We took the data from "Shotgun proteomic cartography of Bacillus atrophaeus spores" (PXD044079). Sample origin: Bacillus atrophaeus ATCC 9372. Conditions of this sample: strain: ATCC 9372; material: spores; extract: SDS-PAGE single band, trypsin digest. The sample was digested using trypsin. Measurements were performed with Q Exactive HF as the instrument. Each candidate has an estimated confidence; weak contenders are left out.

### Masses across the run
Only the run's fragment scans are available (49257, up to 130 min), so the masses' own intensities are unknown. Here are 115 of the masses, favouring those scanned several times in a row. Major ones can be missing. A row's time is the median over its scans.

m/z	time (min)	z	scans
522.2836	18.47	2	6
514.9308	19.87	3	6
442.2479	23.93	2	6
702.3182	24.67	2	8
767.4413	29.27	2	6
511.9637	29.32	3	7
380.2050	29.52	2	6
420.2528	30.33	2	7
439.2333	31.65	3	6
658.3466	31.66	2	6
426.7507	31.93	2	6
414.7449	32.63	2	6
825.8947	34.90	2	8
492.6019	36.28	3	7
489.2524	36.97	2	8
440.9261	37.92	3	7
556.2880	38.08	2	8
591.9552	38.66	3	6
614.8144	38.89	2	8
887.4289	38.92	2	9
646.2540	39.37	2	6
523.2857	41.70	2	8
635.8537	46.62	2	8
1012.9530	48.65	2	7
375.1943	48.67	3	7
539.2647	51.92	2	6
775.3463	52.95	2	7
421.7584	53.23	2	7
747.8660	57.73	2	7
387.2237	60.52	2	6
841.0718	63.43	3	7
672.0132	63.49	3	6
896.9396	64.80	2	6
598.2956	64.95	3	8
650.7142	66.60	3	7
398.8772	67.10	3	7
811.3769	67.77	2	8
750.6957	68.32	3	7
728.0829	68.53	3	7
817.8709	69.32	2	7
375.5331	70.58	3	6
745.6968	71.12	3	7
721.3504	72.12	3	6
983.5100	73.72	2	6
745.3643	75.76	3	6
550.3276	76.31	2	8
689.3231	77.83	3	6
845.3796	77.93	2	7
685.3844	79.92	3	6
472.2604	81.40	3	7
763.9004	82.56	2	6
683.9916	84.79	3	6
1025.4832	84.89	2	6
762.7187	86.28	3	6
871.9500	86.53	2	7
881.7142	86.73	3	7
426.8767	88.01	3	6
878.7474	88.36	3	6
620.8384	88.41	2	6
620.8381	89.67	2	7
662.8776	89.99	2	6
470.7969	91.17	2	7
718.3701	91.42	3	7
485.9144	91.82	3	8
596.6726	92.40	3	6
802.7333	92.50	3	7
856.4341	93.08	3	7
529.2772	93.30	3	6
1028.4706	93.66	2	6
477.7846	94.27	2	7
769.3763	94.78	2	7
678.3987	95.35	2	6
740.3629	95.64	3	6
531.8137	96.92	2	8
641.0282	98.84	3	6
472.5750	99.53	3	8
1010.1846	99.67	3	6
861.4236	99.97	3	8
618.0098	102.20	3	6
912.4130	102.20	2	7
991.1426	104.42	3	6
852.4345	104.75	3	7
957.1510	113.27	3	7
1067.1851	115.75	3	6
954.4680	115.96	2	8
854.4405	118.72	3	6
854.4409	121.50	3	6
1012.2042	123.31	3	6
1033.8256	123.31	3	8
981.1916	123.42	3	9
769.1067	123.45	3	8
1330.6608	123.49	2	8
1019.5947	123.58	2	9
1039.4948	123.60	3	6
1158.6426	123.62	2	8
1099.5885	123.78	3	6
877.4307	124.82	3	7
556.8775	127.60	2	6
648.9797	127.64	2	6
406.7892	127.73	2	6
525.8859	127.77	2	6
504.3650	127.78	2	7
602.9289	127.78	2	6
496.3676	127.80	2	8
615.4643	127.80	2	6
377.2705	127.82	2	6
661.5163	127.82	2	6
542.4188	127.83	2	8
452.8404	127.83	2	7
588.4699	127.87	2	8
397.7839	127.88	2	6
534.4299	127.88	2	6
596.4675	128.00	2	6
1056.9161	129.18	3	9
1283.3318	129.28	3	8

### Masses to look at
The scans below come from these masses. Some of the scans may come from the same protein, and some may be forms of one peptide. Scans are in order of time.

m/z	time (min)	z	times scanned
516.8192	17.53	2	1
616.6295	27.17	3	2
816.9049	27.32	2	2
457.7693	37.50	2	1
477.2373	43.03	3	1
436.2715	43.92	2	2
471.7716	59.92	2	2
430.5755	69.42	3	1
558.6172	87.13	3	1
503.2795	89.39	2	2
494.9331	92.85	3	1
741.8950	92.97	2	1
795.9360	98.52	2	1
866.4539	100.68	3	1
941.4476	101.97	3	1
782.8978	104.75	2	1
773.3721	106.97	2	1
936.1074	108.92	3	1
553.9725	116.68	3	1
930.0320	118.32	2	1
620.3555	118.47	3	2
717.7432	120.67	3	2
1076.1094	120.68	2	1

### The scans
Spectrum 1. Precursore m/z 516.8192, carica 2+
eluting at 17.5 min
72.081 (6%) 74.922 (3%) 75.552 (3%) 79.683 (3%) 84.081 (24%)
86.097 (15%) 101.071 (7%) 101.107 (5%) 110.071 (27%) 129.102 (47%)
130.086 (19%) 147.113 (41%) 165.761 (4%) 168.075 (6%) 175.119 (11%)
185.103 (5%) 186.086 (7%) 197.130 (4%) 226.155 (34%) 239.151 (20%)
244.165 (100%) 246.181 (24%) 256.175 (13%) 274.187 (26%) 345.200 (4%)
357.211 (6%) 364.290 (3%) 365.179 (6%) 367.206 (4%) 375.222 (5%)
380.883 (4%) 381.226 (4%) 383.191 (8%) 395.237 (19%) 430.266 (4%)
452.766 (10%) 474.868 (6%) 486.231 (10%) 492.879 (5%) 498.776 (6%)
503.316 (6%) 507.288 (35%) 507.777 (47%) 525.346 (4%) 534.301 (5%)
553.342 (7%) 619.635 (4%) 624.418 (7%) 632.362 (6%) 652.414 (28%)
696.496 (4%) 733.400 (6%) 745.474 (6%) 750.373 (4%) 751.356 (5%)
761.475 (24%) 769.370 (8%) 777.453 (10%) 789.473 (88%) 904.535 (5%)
Ions assigned: 72.081 [imm V], 84.081 [imm K-NH3], 86.097 [imm L/I], 101.107 [imm K], 110.071 [imm H], 129.102 [y_1-H2O], 130.086 [y_1-NH3], 147.113 [y_1], 226.155 [y_2-H2O], 239.151 [b_2-NH3], 244.165 [y_2], 256.175 [b_2], 381.226 [y_3], 395.237 [b_7^2], 534.301 [internal-PSIVH], 553.342 [b_5], 624.418 [a_6], 652.414 [b_6], 761.475 [a_7], 777.453 [y_7], 789.473 [b_7]
Best match: VRPSIVHPK
Chance of being right: 99%
Protein: Stage V sporulation protein AF (BATR1942_09970, A0ABM5LYJ0)

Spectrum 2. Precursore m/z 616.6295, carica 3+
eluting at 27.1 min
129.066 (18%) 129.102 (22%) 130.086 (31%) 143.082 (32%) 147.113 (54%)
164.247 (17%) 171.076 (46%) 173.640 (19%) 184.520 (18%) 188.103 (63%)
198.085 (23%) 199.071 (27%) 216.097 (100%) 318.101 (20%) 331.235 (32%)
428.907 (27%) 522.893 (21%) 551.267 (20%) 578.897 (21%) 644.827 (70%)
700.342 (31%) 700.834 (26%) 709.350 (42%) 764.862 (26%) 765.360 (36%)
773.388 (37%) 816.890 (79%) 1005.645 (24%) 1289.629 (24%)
Ions assigned: 129.102 [y_1-H2O], 130.086 [y_1-NH3], 147.113 [y_1], 188.103 [a_2], 198.085 [b_2-H2O], 199.071 [b_2-NH3], 216.097 [b_2], 331.235 [y_3], 644.827 [y_12^2], 700.342 [y_13-H2O^2], 700.834 [y_13-NH3^2], 709.350 [y_13^2], 764.862 [y_14-NH3^2], 765.360 [y_14-NH3^2+i], 773.388 [y_14^2], 816.890 [y_15^2]
Best match: NTSQETADNTSRPDIAK
Chance of being right: 90%
Protein: Lipoprotein (BATR1942_05175, A0ABN3Z962)

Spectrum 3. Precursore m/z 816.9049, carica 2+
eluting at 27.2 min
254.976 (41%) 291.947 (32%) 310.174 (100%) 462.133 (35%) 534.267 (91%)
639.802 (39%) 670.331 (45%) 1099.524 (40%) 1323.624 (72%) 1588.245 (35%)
Ions assigned: 310.174 [y_2], 534.267 [b_4], 1099.524 [y_9], 1323.624 [b_11]
Best match: VYRDPSKNEAYYK
Chance of being right: 60%
Protein: Stage V sporulation protein AF (BATR1942_09970, A0ABM5LYJ0), if the peptide is right

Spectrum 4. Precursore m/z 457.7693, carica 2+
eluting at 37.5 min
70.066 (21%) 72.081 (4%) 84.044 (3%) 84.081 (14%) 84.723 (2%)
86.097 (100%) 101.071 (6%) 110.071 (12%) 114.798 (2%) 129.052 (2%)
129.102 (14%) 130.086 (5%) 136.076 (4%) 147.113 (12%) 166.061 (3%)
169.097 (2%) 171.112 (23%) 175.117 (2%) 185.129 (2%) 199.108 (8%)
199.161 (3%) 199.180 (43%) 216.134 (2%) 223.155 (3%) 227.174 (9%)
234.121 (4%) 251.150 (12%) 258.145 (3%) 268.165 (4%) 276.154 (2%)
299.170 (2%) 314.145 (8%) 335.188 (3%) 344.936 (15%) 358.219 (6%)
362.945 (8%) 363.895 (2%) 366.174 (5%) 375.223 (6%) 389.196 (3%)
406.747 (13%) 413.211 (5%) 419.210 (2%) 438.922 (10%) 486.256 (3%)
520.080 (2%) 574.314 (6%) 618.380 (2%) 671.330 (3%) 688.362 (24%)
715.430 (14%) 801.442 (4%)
Ions assigned: 72.081 [imm V], 84.044 [imm E-H2O], 84.081 [imm K-NH3], 86.097 [imm L/I], 101.071 [imm Q], 129.102 [y_1-H2O], 130.086 [y_1-NH3], 147.113 [y_1], 199.180 [a_2], 227.174 [b_2], 258.145 [y_2-H2O], 276.154 [y_2], 299.170 [internal-LNA], 314.145 [internal-NAQ], 375.223 [y_3], 413.211 [internal-NAQV], 486.256 [y_4-NH3], 574.314 [y_5], 671.330 [y_6-NH3], 688.362 [y_6], 801.442 [y_7]
Best match: LLNAQVEK
Chance of being right: 99%
Protein: Stage V sporulation protein AF (BATR1942_09970, A0ABM5LYJ0)

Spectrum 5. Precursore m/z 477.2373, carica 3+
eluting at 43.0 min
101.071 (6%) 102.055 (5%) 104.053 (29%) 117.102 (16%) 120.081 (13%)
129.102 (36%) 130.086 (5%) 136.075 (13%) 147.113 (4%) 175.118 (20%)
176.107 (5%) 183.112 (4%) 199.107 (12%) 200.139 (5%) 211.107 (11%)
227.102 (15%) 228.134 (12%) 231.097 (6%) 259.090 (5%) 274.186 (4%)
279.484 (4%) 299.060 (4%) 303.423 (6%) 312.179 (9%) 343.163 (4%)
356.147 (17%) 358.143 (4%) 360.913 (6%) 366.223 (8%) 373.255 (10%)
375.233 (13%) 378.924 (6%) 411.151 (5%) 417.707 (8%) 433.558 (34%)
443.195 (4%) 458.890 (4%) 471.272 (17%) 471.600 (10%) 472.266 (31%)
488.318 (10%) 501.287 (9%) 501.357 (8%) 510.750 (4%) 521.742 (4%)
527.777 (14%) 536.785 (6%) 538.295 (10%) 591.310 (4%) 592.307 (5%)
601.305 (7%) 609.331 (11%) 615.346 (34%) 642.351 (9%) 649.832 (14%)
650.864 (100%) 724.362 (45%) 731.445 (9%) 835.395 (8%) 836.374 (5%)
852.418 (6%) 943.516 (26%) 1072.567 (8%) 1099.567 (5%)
Ions assigned: 102.055 [imm E], 104.053 [imm M], 175.118 [y_1], 274.186 [y_2], 356.147 [internal-PEE], 358.143 [b_3], 366.223 [y_6^2], 373.255 [y_3], 433.558 [y_11^3], 472.266 [y_8^2], 501.357 [y_4], 527.777 [y_9-H2O^2], 536.785 [y_9^2], 592.307 [y_10-H2O^2], 601.305 [y_10^2], 649.832 [y_11^2], 731.445 [y_6], 943.516 [y_8], 1072.567 [y_9]
Best match: MPEEPDTEKVVR
Chance of being right: 99%
Protein: Stage V sporulation protein AF (BATR1942_09970, A0ABM5LYJ0)
Looks chimeric with: VQDAYSLR (2+, m/z 476.25): 228.134 [b_2], 343.163 [b_3], 375.233 [y_3], 538.295 [y_4], 609.331 [y_5], 724.362 [y_6], 852.418 [y_7]

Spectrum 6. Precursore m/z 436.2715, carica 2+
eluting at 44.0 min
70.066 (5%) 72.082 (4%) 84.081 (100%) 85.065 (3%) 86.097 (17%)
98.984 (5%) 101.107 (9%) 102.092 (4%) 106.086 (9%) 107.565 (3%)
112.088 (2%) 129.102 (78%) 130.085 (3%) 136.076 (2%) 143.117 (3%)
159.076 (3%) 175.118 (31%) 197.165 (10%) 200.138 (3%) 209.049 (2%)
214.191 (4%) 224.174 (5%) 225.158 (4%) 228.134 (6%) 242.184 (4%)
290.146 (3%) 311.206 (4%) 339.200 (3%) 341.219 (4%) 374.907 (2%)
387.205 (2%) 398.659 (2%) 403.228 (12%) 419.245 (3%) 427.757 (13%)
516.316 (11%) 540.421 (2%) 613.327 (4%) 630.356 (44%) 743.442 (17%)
Ions assigned: 84.081 [imm K-NH3], 86.097 [imm L/I], 101.107 [a_1], 112.088 [imm R-NH3], 175.118 [y_1], 200.138 [internal-LN-CO], 214.191 [a_2], 224.174 [b_2-H2O], 225.158 [b_2-NH3], 228.134 [internal-LN], 242.184 [b_2], 290.146 [y_2], 339.200 [b_3-NH3], 341.219 [internal-LNI], 403.228 [y_3], 427.757 [precursor-NH3^2], 516.316 [y_4], 613.327 [y_5-NH3], 630.356 [y_5], 743.442 [y_6]
Best match: KLNILDR
Chance of being right: 99%
Protein: Stage V sporulation protein AF (BATR1942_09970, A0ABM5LYJ0)

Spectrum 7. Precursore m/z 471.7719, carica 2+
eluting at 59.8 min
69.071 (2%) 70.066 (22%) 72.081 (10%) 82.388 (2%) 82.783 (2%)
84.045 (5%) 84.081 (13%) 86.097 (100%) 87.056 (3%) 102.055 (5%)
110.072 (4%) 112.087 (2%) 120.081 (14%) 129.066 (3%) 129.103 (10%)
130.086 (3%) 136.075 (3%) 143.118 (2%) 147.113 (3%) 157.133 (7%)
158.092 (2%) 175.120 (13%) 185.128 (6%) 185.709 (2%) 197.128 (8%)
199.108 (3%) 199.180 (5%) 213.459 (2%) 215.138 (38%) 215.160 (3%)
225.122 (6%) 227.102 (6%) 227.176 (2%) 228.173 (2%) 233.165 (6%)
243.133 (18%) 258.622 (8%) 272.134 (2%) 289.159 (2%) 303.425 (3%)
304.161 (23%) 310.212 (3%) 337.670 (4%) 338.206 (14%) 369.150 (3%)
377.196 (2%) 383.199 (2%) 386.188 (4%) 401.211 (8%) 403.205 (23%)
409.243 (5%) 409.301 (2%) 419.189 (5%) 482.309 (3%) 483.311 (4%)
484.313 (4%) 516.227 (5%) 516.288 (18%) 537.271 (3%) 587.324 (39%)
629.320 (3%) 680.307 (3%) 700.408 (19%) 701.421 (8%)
Ions assigned: 84.045 [imm E-H2O], 86.097 [imm L/I], 87.056 [imm N], 102.055 [a_1], 112.087 [imm R-NH3], 157.133 [internal-LA-CO], 158.092 [y_1-NH3], 175.120 [y_1], 185.128 [internal-LA], 199.180 [internal-LL-CO], 215.138 [a_2], 225.122 [b_2-H2O], 227.176 [internal-LL], 243.133 [b_2], 272.134 [y_2-NH3], 289.159 [y_2], 338.206 [b_3-H2O], 403.205 [y_3], 409.243 [b_4-H2O], 516.288 [y_4], 587.324 [y_5], 700.408 [y_6]
Best match: ELLAINNR
Chance of being right: 99%
Protein: Stage V sporulation protein AF (BATR1942_09970, A0ABM5LYJ0)

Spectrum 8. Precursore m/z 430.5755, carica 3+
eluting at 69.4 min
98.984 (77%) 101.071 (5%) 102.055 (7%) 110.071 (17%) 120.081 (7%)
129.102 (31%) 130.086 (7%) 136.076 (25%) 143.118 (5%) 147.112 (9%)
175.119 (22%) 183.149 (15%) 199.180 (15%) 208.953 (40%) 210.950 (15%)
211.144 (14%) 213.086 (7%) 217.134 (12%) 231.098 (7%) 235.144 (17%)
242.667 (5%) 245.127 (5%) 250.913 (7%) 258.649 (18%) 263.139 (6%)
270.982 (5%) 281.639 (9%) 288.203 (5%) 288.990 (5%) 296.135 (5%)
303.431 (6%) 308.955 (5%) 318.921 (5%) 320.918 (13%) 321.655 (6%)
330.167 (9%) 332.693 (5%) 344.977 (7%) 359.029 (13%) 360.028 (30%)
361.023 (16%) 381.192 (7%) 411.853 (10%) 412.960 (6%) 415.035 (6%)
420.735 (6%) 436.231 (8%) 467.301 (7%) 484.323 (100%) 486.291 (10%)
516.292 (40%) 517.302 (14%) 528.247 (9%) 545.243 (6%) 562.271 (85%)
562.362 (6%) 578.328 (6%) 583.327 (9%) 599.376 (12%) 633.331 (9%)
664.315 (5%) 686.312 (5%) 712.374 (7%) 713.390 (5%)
Ions assigned: 101.071 [a_1], 120.081 [imm F], 136.076 [imm Y], 175.119 [y_1], 242.667 [y_4^2], 281.639 [b_4^2], 321.655 [b_5-NH3^2], 330.167 [b_5^2], 467.301 [y_4-NH3], 484.323 [y_4], 545.243 [b_4-NH3], 562.271 [b_4]
Best match: QRYNPFPLVR
Chance of being right: 90%
Protein: Stage V sporulation protein AF (BATR1942_09970, A0ABM5LYJ0)

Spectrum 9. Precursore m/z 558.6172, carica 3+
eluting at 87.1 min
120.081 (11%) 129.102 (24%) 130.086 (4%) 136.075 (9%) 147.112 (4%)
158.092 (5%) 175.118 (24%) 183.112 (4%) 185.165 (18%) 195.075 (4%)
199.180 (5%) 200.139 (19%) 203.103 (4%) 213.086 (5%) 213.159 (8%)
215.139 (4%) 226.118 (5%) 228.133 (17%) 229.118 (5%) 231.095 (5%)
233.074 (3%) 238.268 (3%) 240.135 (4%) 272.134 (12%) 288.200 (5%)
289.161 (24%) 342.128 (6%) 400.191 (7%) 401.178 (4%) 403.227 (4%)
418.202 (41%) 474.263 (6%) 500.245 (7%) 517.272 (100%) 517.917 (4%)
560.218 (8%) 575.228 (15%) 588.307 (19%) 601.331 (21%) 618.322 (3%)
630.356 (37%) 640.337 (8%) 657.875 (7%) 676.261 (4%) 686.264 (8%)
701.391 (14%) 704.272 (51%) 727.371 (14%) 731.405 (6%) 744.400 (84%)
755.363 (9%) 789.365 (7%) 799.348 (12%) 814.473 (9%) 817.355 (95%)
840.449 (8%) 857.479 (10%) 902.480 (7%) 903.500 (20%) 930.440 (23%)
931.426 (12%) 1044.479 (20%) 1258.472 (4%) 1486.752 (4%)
Ions assigned: 158.092 [y_1-NH3], 175.118 [y_1], 185.165 [internal-IV-CO], 200.139 [internal-IN-CO], 213.159 [internal-IV], 228.133 [internal-IN], 229.118 [internal-VE], 240.135 [b_2-H2O], 272.134 [y_2-NH3], 289.161 [y_2], 400.191 [y_3-H2O], 401.178 [y_3-NH3], 418.202 [y_3], 500.245 [y_4-NH3], 517.272 [y_4], 575.228 [b_5], 630.356 [y_5], 686.264 [b_6-H2O], 704.272 [b_6], 727.371 [y_6-NH3], 744.400 [y_6], 789.365 [a_7], 799.348 [b_7-H2O], 817.355 [b_7], 840.449 [y_7-NH3], 857.479 [y_7], 930.440 [b_8], 1044.479 [b_9]
Best match: KEDSDELINIVENR
Chance of being right: 99%
Protein: Stage V sporulation protein AF (BATR1942_09970, A0ABM5LYJ0)
Looks chimeric with: ETELSGDKLINALDR (3+, m/z 558.63): 231.095 [b_2], 403.227 [y_3], 474.263 [y_4], 588.307 [y_5], 701.391 [y_6], 814.473 [y_7]

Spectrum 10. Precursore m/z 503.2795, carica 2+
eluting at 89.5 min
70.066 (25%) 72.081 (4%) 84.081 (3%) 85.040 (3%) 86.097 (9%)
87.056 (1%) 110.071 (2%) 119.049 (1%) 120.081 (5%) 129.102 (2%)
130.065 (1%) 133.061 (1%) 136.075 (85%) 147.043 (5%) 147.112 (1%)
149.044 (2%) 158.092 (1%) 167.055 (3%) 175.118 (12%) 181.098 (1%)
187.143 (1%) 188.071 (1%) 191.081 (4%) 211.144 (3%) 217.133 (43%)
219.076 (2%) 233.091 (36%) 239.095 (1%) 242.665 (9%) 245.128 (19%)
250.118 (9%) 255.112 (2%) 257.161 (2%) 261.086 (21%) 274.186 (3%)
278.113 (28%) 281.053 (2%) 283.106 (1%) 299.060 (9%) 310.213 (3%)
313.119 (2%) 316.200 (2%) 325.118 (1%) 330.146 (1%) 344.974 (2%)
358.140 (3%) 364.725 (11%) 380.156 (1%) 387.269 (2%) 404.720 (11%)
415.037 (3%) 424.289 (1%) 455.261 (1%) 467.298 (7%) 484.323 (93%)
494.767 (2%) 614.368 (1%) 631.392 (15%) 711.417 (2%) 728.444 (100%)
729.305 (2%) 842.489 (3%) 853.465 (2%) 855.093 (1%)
Relative to scan 8, the neutral mass is about 284.16 Da lighter. The peaks in common include that scan's y_1, y_4 and y_4^2. Shifted by that mass: that scan's b_4 to 278.113 (b_2 here).
Ions assigned: 70.066 [imm P], 72.081 [imm V], 86.097 [imm L/I], 87.056 [imm N], 120.081 [imm F], 136.075 [imm Y], 158.092 [y_1-NH3], 175.118 [y_1], 211.144 [internal-PL], 217.133 [internal-PF-CO], 242.665 [y_4^2], 245.128 [internal-PF], 250.118 [a_2], 257.161 [y_2-NH3], 261.086 [b_2-NH3], 274.186 [y_2], 278.113 [b_2], 310.213 [internal-PLV], 316.200 [y_5^2], 358.140 [b_3-NH3], 364.725 [y_6^2], 387.269 [y_3], 455.261 [internal-PFPL], 467.298 [y_4-NH3], 484.323 [y_4], 494.767 [precursor-NH3^2], 614.368 [y_5-NH3], 631.392 [y_5], 711.417 [y_6-NH3], 728.444 [y_6], 842.489 [y_7]
Best match: YNPFPLVR
Chance of being right: 99%
Protein: Stage V sporulation protein AF (BATR1942_09970, A0ABM5LYJ0)

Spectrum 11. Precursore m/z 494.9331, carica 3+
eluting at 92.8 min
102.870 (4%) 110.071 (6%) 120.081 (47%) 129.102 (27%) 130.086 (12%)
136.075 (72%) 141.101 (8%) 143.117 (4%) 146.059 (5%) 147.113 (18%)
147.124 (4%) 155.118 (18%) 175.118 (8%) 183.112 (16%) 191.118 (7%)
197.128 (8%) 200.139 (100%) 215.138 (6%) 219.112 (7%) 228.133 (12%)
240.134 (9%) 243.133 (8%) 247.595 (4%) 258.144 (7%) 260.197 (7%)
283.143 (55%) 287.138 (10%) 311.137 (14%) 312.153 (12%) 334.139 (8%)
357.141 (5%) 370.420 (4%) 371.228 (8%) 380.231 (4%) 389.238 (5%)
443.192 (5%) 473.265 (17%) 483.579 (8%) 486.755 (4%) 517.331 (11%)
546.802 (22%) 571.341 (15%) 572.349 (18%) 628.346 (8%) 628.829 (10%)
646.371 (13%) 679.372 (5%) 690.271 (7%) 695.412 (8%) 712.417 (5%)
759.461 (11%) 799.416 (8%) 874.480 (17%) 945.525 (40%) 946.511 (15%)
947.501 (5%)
Ions assigned: 120.081 [imm F], 129.102 [y_1-H2O], 130.086 [y_1-NH3], 136.075 [imm Y], 147.113 [y_1], 191.118 [internal-FA-CO], 200.139 [a_2], 215.138 [internal-IE-CO], 219.112 [internal-FA], 228.133 [b_2], 243.133 [internal-IE], 258.144 [y_2-H2O], 283.143 [internal-YF-CO], 311.137 [internal-YF], 334.139 [internal-FAD], 371.228 [y_3-H2O], 380.231 [y_6^2], 389.238 [y_3], 473.265 [y_8^2], 517.331 [y_4], 546.802 [y_9^2], 646.371 [y_5], 759.461 [y_6], 874.480 [y_7], 945.525 [y_8]
Best match: NIYFADIEKLEK
Chance of being right: 99%
Protein: YtkD (BATR1942_13095, A0ABN3ZH54)

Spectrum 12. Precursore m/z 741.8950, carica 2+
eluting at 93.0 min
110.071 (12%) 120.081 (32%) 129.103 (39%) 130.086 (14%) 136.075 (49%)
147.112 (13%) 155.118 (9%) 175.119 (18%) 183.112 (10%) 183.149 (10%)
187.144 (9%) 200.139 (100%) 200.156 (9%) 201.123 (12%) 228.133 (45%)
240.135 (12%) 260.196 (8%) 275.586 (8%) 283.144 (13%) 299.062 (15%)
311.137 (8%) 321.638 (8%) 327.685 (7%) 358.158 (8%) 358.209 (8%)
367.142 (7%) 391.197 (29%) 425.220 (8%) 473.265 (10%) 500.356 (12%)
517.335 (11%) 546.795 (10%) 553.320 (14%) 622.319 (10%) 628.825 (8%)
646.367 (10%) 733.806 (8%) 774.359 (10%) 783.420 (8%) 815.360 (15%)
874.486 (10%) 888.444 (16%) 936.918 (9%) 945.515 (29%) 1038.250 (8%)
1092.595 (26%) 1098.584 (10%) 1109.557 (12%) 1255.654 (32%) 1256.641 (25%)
The same neutral mass as scan 11, at another charge and at about the same time. Recurring here: scan 11's b_2, y_1, y_4, y_5, y_7, y_8, y_8^2 and y_9^2.
Ions assigned: 120.081 [imm F], 129.103 [y_1-H2O], 130.086 [y_1-NH3], 136.075 [imm Y], 147.112 [y_1], 200.139 [a_2], 228.133 [b_2], 283.144 [internal-YF-CO], 311.137 [internal-YF], 358.158 [internal-DIE], 391.197 [b_3], 473.265 [y_8^2], 517.335 [y_4], 546.795 [y_9^2], 646.367 [y_5], 874.486 [y_7], 945.515 [y_8], 1092.595 [y_9], 1255.654 [y_10]
Best match: NIYFADIEKLEK
Chance of being right: 98%
Protein: YtkD (BATR1942_13095, A0ABN3ZH54)

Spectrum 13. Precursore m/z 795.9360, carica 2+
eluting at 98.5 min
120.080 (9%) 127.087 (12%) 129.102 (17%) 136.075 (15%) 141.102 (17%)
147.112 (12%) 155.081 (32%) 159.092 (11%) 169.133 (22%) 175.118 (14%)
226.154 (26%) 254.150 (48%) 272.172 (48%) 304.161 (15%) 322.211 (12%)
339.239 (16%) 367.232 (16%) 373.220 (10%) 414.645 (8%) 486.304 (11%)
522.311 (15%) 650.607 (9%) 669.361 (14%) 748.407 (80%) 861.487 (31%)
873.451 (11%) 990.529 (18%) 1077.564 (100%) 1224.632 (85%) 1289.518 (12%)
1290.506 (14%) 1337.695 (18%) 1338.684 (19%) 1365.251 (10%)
Ions assigned: 120.080 [imm F], 127.087 [a_2], 155.081 [b_2], 175.118 [y_1], 226.154 [a_3], 254.150 [b_3], 272.172 [y_2], 339.239 [a_4], 367.232 [b_4], 522.311 [y_4], 669.361 [y_11^2], 748.407 [y_6], 861.487 [y_7], 990.529 [y_8], 1077.564 [y_9], 1224.632 [y_10]
Best match: GPVLFSELPEHLPR
Chance of being right: 99%
Protein: YtkD (BATR1942_13095, A0ABN3ZH54)

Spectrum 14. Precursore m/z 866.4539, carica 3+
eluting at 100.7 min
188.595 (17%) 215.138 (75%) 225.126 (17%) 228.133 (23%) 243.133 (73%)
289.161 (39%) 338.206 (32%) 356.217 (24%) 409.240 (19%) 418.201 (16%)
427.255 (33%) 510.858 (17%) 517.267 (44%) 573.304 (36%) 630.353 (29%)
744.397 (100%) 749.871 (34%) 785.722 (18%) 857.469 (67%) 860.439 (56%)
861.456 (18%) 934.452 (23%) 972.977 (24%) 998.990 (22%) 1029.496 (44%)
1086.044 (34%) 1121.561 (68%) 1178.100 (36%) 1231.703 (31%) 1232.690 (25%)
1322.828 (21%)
Relative to scan 9, this peptide measures about 923.51 Da heavier. Recurring here: scan 9's y_2, y_3, y_4, y_5, y_6 and y_7.
Ions assigned: 215.138 [a_2], 225.126 [b_2-H2O], 228.133 [internal-IN], 243.133 [b_2], 289.161 [y_2], 338.206 [b_3-H2O], 356.217 [b_3], 409.240 [b_4-H2O], 418.201 [y_3], 427.255 [b_4], 517.267 [y_4], 630.353 [y_5], 744.397 [y_6], 749.871 [b_13^2], 857.469 [y_7], 860.439 [precursor-H2O^3], 1029.496 [y_17^2], 1086.044 [y_18^2], 1121.561 [y_19^2], 1178.100 [y_20^2]
Best match: ELLAINNRKEDSDELINIVENR
Chance of being right: 99%
Protein: Stage V sporulation protein AF (BATR1942_09970, A0ABM5LYJ0)

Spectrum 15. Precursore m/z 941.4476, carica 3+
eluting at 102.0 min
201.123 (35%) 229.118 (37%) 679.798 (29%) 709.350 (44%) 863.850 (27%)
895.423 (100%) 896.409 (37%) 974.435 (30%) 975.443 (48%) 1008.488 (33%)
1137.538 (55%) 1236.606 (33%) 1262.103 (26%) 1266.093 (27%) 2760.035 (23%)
Ions assigned: 201.123 [a_2], 229.118 [b_2], 679.798 [b_13^2], 709.350 [y_6], 895.423 [y_8], 1008.488 [y_9], 1137.538 [y_10], 1236.606 [y_11], 1262.103 [y_23^2]
Best match: EVAPVTM[Oxidation]GHEFSGEVVEIGEGVENYK
Chance of being right: 90%
Protein: Acetoin reductase/2,3-butanediol dehydrogenase (BATR1942_00630, A0ABM5LTJ7)

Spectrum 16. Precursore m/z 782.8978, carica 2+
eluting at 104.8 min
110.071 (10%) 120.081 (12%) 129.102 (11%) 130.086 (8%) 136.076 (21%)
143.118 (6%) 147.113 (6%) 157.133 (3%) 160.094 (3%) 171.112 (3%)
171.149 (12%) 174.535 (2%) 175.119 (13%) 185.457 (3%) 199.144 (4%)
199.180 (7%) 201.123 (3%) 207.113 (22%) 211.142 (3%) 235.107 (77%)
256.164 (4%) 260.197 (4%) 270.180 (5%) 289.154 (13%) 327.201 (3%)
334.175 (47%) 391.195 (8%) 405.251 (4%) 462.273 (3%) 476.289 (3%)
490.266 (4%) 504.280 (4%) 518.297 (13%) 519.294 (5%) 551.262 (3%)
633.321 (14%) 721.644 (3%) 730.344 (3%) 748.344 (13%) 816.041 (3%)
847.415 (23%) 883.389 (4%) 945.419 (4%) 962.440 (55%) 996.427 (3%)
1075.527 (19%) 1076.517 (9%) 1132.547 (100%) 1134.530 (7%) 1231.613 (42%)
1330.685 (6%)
Ions assigned: 136.076 [imm Y], 143.118 [internal-AV-CO], 171.112 [internal-AV], 171.149 [internal-VV-CO], 175.119 [y_1], 199.144 [internal-VV], 207.113 [a_2], 235.107 [b_2], 256.164 [internal-VVG], 270.180 [internal-AVV], 327.201 [internal-AVVG], 334.175 [b_3], 462.273 [a_5], 490.266 [b_5], 518.297 [y_4], 633.321 [y_5], 730.344 [y_6-H2O], 748.344 [y_6], 847.415 [y_7], 945.419 [y_8-NH3], 962.440 [y_8], 1075.527 [y_9], 1132.547 [y_10], 1231.613 [y_11], 1330.685 [y_12]
Best match: YAVVGIDVDDTLER
Chance of being right: 99%
Protein: Lipoprotein (BATR1942_05175, A0ABN3Z962)

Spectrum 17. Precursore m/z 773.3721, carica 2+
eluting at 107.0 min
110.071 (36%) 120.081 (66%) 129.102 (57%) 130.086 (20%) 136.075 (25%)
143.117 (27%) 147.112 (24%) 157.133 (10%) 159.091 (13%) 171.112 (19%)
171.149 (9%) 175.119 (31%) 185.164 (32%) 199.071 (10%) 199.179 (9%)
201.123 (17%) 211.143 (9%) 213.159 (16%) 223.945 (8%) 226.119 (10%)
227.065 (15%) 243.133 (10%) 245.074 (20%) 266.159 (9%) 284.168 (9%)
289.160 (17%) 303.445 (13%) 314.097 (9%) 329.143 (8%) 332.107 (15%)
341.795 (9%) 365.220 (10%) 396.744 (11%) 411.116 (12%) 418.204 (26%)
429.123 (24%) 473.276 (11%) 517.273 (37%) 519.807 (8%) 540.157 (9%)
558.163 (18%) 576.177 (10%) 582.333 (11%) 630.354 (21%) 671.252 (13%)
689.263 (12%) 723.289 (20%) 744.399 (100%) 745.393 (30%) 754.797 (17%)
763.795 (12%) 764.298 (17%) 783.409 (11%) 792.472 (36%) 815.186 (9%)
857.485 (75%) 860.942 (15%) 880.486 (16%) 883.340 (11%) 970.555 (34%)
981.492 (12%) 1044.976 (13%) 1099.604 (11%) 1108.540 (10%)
Against scan 9, the neutral mass is about 128.10 Da lighter. The peaks in common include scan 9's y_1, y_2, y_3, y_4, y_5, y_6 and y_7. Moved by the same mass: that scan's b_6 to 576.177 (b_5 here), b_7 to 689.263 (b_6 here).
Ions assigned: 175.119 [y_1], 227.065 [b_2-H2O], 245.074 [b_2], 289.160 [y_2], 314.097 [b_3-H2O], 332.107 [b_3], 418.204 [y_3], 429.123 [b_4-H2O], 517.273 [y_4], 558.163 [b_5-H2O], 576.177 [b_5], 630.354 [y_5], 671.252 [b_6-H2O], 689.263 [b_6], 744.399 [y_6], 857.485 [y_7], 970.555 [y_8], 1099.604 [y_9]
Best match: EDSDELINIVENR
Chance of being right: 99%
Protein: Stage V sporulation protein AF (BATR1942_09970, A0ABM5LYJ0)

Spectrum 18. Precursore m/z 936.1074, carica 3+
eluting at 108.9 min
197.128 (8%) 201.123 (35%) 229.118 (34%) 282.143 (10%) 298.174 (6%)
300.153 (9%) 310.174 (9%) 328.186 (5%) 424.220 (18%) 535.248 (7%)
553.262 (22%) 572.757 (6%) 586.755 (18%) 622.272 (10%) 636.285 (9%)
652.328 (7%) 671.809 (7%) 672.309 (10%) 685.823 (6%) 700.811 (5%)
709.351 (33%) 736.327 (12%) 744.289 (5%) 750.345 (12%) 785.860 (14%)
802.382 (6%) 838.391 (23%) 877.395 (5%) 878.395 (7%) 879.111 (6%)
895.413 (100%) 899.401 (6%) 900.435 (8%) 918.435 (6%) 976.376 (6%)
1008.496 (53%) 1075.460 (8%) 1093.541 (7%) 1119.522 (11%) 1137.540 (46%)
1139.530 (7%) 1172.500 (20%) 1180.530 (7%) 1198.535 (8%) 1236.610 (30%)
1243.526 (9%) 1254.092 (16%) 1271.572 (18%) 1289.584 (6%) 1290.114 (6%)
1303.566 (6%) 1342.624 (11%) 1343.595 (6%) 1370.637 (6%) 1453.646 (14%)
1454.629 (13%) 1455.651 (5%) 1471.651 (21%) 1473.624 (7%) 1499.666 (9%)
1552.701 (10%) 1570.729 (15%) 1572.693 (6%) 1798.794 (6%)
Against scan 15, this peptide measures about 16.02 Da lighter. The peaks in common include that scan's b_2, y_6, y_8, y_9, y_10 and y_11. Shifted by that mass, divided by the ion's charge: that scan's y_23^2 to 1254.092.
Ions assigned: 197.128 [internal-PV], 201.123 [a_2], 229.118 [b_2], 282.143 [b_3-H2O], 298.174 [internal-PVT], 300.153 [b_3], 310.174 [y_2], 328.186 [internal-EVV], 424.220 [y_3], 535.248 [y_4-H2O], 553.262 [y_4], 652.328 [y_5], 671.809 [b_13^2], 672.309 [b_13^2+i], 709.351 [y_6], 736.327 [b_14^2], 785.860 [b_15^2], 838.391 [y_7], 877.395 [y_8-H2O], 878.395 [y_8-NH3], 895.413 [y_8], 1008.496 [y_9], 1119.522 [y_10-H2O], 1137.540 [y_10], 1180.530 [b_11-H2O], 1198.535 [b_11], 1236.610 [y_11], 1254.092 [y_23^2], 1342.624 [b_13], 1453.646 [b_14-H2O], 1471.651 [b_14], 1552.701 [b_15-H2O], 1570.729 [b_15]
Best match: EVAPVTMGHEFSGEVVEIGEGVENYK
Chance of being right: 90%
Protein: Acetoin reductase/2,3-butanediol dehydrogenase (BATR1942_00630, A0ABM5LTJ7)

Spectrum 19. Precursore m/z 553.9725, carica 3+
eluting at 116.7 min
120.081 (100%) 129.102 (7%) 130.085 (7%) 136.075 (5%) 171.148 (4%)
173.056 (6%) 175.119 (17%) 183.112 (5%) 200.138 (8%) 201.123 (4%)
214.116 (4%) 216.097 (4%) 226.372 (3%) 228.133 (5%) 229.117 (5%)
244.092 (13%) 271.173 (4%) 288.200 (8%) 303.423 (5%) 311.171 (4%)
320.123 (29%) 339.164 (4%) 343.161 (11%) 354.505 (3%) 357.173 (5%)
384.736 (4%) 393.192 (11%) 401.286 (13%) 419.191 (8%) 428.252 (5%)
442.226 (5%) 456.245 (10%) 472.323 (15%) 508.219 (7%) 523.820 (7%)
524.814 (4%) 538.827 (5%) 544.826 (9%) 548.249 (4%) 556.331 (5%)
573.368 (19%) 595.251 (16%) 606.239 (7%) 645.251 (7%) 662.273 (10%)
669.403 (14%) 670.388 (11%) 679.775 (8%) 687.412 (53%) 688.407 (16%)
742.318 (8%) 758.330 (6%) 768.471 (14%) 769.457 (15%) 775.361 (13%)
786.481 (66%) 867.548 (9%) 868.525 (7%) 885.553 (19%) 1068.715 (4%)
Ions assigned: 120.081 [imm F], 173.056 [b_2], 175.119 [y_1], 200.138 [internal-NI-CO], 201.123 [internal-VE-CO], 214.116 [internal-VN], 216.097 [internal-NT], 228.133 [internal-NI], 229.117 [internal-VE], 244.092 [internal-EN], 271.173 [y_2-NH3], 288.200 [y_2], 320.123 [b_3], 339.164 [internal-ENI-H2O], 343.161 [internal-VEN], 357.173 [internal-ENI], 384.736 [y_7-H2O^2], 401.286 [y_3], 419.191 [b_4], 456.245 [internal-VENI], 472.323 [y_4], 573.368 [y_5], 645.251 [b_6-NH3], 662.273 [b_6], 669.403 [y_6-H2O], 670.388 [y_6-NH3], 687.412 [y_6], 758.330 [b_7-NH3], 768.471 [y_7-H2O], 769.457 [y_7-NH3], 775.361 [b_7], 786.481 [y_7], 867.548 [y_8-H2O], 868.525 [y_8-NH3], 885.553 [y_8]
Best match: DGFVENIVVNTALIR
Chance of being right: 99%
Protein: Stage V sporulation protein AF (BATR1942_09970, A0ABM5LYJ0)

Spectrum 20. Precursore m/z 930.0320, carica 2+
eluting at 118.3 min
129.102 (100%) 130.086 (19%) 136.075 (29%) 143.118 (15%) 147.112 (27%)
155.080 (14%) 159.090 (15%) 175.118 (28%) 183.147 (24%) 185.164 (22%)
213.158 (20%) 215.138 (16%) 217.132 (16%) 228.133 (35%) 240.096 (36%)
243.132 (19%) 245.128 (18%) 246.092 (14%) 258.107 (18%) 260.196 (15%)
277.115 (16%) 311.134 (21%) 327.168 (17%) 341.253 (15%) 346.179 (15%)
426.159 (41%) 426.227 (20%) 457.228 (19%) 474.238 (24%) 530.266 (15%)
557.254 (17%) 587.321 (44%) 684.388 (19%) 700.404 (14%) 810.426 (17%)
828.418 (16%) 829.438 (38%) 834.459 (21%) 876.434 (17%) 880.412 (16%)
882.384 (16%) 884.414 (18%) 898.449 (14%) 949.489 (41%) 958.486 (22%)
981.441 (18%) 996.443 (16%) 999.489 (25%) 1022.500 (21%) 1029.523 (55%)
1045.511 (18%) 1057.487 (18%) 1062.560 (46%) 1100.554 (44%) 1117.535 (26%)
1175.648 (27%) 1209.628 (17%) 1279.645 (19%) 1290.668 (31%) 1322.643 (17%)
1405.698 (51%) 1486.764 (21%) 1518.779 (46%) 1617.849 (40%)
Ions assigned: 129.102 [y_1-H2O], 130.086 [y_1-NH3], 147.112 [y_1], 260.196 [y_2], 341.253 [b_3], 684.388 [b_6], 834.459 [y_8], 949.489 [y_9], 1062.560 [y_10], 1175.648 [y_11], 1290.668 [y_12], 1405.698 [y_13], 1486.764 [b_14], 1518.779 [y_14], 1617.849 [y_15]
Best match: KIVLDDLIDEGFGALIK
Chance of being right: 99%
Protein: Acetoin reductase/2,3-butanediol dehydrogenase (BATR1942_00630, A0ABM5LTJ7)

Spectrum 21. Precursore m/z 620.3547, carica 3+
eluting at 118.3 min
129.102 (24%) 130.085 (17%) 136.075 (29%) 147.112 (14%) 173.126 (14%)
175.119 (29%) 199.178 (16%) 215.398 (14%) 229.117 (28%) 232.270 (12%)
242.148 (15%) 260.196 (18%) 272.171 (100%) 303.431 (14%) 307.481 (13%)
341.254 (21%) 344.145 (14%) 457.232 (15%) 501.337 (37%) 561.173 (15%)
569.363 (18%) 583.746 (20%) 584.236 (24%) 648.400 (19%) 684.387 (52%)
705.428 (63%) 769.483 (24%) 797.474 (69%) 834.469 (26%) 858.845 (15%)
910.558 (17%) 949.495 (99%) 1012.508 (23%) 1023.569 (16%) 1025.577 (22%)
The same neutral mass as scan 20, in a different charge state and at about the same time. Shared peaks include scan 20's b_3, b_6, y_1, y_2, y_8 and y_9.
Ions assigned: 129.102 [y_1-H2O], 130.085 [y_1-NH3], 147.112 [y_1], 229.117 [internal-LD], 242.148 [internal-GAL], 260.196 [y_2], 341.254 [b_3], 344.145 [internal-LDD], 501.337 [y_5], 569.363 [b_5], 648.400 [y_6], 684.387 [b_6], 705.428 [y_7], 769.483 [a_7], 797.474 [b_7], 834.469 [y_8], 910.558 [b_8], 949.495 [y_9], 1025.577 [b_9]
Best match: KIVLDDLIDEGFGALIK
Chance of being right: 99%
Protein: Acetoin reductase/2,3-butanediol dehydrogenase (BATR1942_00630, A0ABM5LTJ7)

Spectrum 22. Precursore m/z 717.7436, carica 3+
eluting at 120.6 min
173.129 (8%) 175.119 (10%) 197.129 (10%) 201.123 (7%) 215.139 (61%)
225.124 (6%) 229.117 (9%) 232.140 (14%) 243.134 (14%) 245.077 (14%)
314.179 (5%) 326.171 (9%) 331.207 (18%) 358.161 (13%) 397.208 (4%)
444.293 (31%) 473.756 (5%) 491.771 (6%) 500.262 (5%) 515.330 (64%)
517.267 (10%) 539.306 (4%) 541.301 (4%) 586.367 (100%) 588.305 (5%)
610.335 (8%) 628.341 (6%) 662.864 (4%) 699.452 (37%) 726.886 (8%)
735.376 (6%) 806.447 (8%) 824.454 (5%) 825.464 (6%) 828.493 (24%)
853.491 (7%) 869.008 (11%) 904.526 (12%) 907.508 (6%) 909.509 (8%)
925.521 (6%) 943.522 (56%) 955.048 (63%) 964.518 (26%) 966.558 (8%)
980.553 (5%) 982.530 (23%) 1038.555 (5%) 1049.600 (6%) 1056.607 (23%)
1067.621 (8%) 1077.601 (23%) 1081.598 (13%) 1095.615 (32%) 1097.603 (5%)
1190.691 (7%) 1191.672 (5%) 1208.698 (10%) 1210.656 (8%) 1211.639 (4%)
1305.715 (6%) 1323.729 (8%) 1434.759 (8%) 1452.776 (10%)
Ions assigned: 173.129 [internal-VT-CO], 175.119 [y_1], 197.129 [internal-PV], 201.123 [internal-VT], 215.139 [a_2], 225.124 [b_2-H2O], 229.117 [internal-LD], 232.140 [y_2], 243.134 [b_2], 245.077 [internal-DE], 314.179 [y_3-NH3], 326.171 [b_3-H2O], 331.207 [y_3], 358.161 [internal-LDE], 397.208 [b_4-H2O], 444.293 [y_4], 491.771 [b_10^2], 515.330 [y_5], 539.306 [b_11-H2O^2], 586.367 [y_6], 610.335 [b_6-H2O], 628.341 [b_6], 699.452 [y_7], 726.886 [b_14^2], 806.447 [b_8-H2O], 828.493 [y_8], 869.008 [y_17^2], 904.526 [y_18^2], 907.508 [b_9-H2O], 943.522 [y_9], 955.048 [y_19^2], 964.518 [b_10-H2O], 982.530 [b_10], 1056.607 [y_10], 1067.621 [a_11], 1077.601 [b_11-H2O], 1095.615 [b_11], 1190.691 [b_12-H2O], 1191.672 [b_12-NH3], 1208.698 [b_12], 1305.715 [b_13-H2O], 1323.729 [b_13], 1434.759 [b_14-H2O], 1452.776 [b_14]
Best match: EITAGRPVTGILDELAAIVGR
Chance of being right: 99%
Protein: Lipoprotein (BATR1942_05175, A0ABN3Z962)

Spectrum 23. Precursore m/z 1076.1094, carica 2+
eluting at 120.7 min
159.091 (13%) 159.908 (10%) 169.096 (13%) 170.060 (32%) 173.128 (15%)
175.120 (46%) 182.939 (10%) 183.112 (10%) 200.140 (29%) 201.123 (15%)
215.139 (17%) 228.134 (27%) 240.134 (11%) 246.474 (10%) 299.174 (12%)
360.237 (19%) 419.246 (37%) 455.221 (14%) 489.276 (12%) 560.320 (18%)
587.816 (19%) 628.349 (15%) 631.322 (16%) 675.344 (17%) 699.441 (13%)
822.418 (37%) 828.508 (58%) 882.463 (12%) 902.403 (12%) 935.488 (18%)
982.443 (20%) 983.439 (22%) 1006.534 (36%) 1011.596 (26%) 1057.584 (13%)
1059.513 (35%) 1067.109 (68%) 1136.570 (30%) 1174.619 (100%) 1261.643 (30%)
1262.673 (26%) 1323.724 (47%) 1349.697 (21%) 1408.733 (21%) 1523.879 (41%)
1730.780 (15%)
Same neutral mass as scan 22, in a different charge state and at about the same time. Recurring here: that scan's b_6, b_13, y_1, y_7 and y_8.
Ions assigned: 175.120 [y_1], 215.139 [a_2], 628.349 [b_6], 699.441 [y_7], 828.508 [y_8], 1011.596 [y_20^2], 1067.109 [precursor-H2O^2], 1323.724 [b_13], 1523.879 [y_15]
Best match: EITAGRPVTGILDELAAIVGR
Chance of being right: 90%
Protein: Lipoprotein (BATR1942_05175, A0ABN3Z962)

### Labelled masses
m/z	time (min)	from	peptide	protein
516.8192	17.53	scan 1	VRPSIVHPK	Stage V sporulation protein AF (A0ABM5LYJ0)
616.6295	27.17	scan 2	NTSQETADNTSRPDIAK	Lipoprotein (A0ABN3Z962)
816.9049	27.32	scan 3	VYRDPSKNEAYYK (uncertain)	Stage V sporulation protein AF (A0ABM5LYJ0), if the peptide is right
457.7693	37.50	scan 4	LLNAQVEK	Stage V sporulation protein AF (A0ABM5LYJ0)
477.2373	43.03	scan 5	MPEEPDTEKVVR	Stage V sporulation protein AF (A0ABM5LYJ0)
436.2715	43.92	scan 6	KLNILDR	Stage V sporulation protein AF (A0ABM5LYJ0)
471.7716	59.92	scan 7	ELLAINNR	Stage V sporulation protein AF (A0ABM5LYJ0)
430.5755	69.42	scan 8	QRYNPFPLVR	Stage V sporulation protein AF (A0ABM5LYJ0)
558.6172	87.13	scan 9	KEDSDELINIVENR	Stage V sporulation protein AF (A0ABM5LYJ0)
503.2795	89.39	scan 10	YNPFPLVR	Stage V sporulation protein AF (A0ABM5LYJ0)
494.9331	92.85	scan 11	NIYFADIEKLEK	YtkD (A0ABN3ZH54)
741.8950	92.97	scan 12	NIYFADIEKLEK	YtkD (A0ABN3ZH54)
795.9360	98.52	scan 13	GPVLFSELPEHLPR	YtkD (A0ABN3ZH54)
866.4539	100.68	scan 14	ELLAINNRKEDSDELINIVENR	Stage V sporulation protein AF (A0ABM5LYJ0)
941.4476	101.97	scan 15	EVAPVTM[Oxidation]GHEFSGEVVEIGEGVENYK	Acetoin reductase/2,3-butanediol dehydrogenase (A0ABM5LTJ7)
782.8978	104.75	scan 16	YAVVGIDVDDTLER	Lipoprotein (A0ABN3Z962)
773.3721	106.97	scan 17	EDSDELINIVENR	Stage V sporulation protein AF (A0ABM5LYJ0)
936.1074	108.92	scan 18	EVAPVTMGHEFSGEVVEIGEGVENYK	Acetoin reductase/2,3-butanediol dehydrogenase (A0ABM5LTJ7)
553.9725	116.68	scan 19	DGFVENIVVNTALIR	Stage V sporulation protein AF (A0ABM5LYJ0)
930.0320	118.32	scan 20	KIVLDDLIDEGFGALIK	Acetoin reductase/2,3-butanediol dehydrogenase (A0ABM5LTJ7)
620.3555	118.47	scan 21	KIVLDDLIDEGFGALIK	Acetoin reductase/2,3-butanediol dehydrogenase (A0ABM5LTJ7)
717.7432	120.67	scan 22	EITAGRPVTGILDELAAIVGR	Lipoprotein (A0ABN3Z962)
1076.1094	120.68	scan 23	EITAGRPVTGILDELAAIVGR	Lipoprotein (A0ABN3Z962)

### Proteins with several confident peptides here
- Scans 1, 4, 5, 6, 7, 8, 9, 10, 14, 17 and 19: 11 peptides of Stage V sporulation protein AF (BATR1942_09970, A0ABM5LYJ0). These scans cover residues 38-44, 66-95, 133-144, 148-162, 228-237 and 476-484 of its 493 residues. Scan 3 may belong here too.
- Scans 2, 16, 22 and 23: 3 peptides of Lipoprotein (BATR1942_05175, A0ABN3Z962). These scans cover residues 45-61, 84-97 and 138-158 of its 209 residues.
- Scans 11, 12 and 13: 2 peptides of YtkD (BATR1942_13095, A0ABN3ZH54). These scans cover residues 98-109 and 118-131 of its 158 residues.
- Scans 15, 18, 20 and 21: 2 peptides of Acetoin reductase/2,3-butanediol dehydrogenase (BATR1942_00630, A0ABM5LTJ7). These scans cover residues 62-87 and 318-334 of its 346 residues.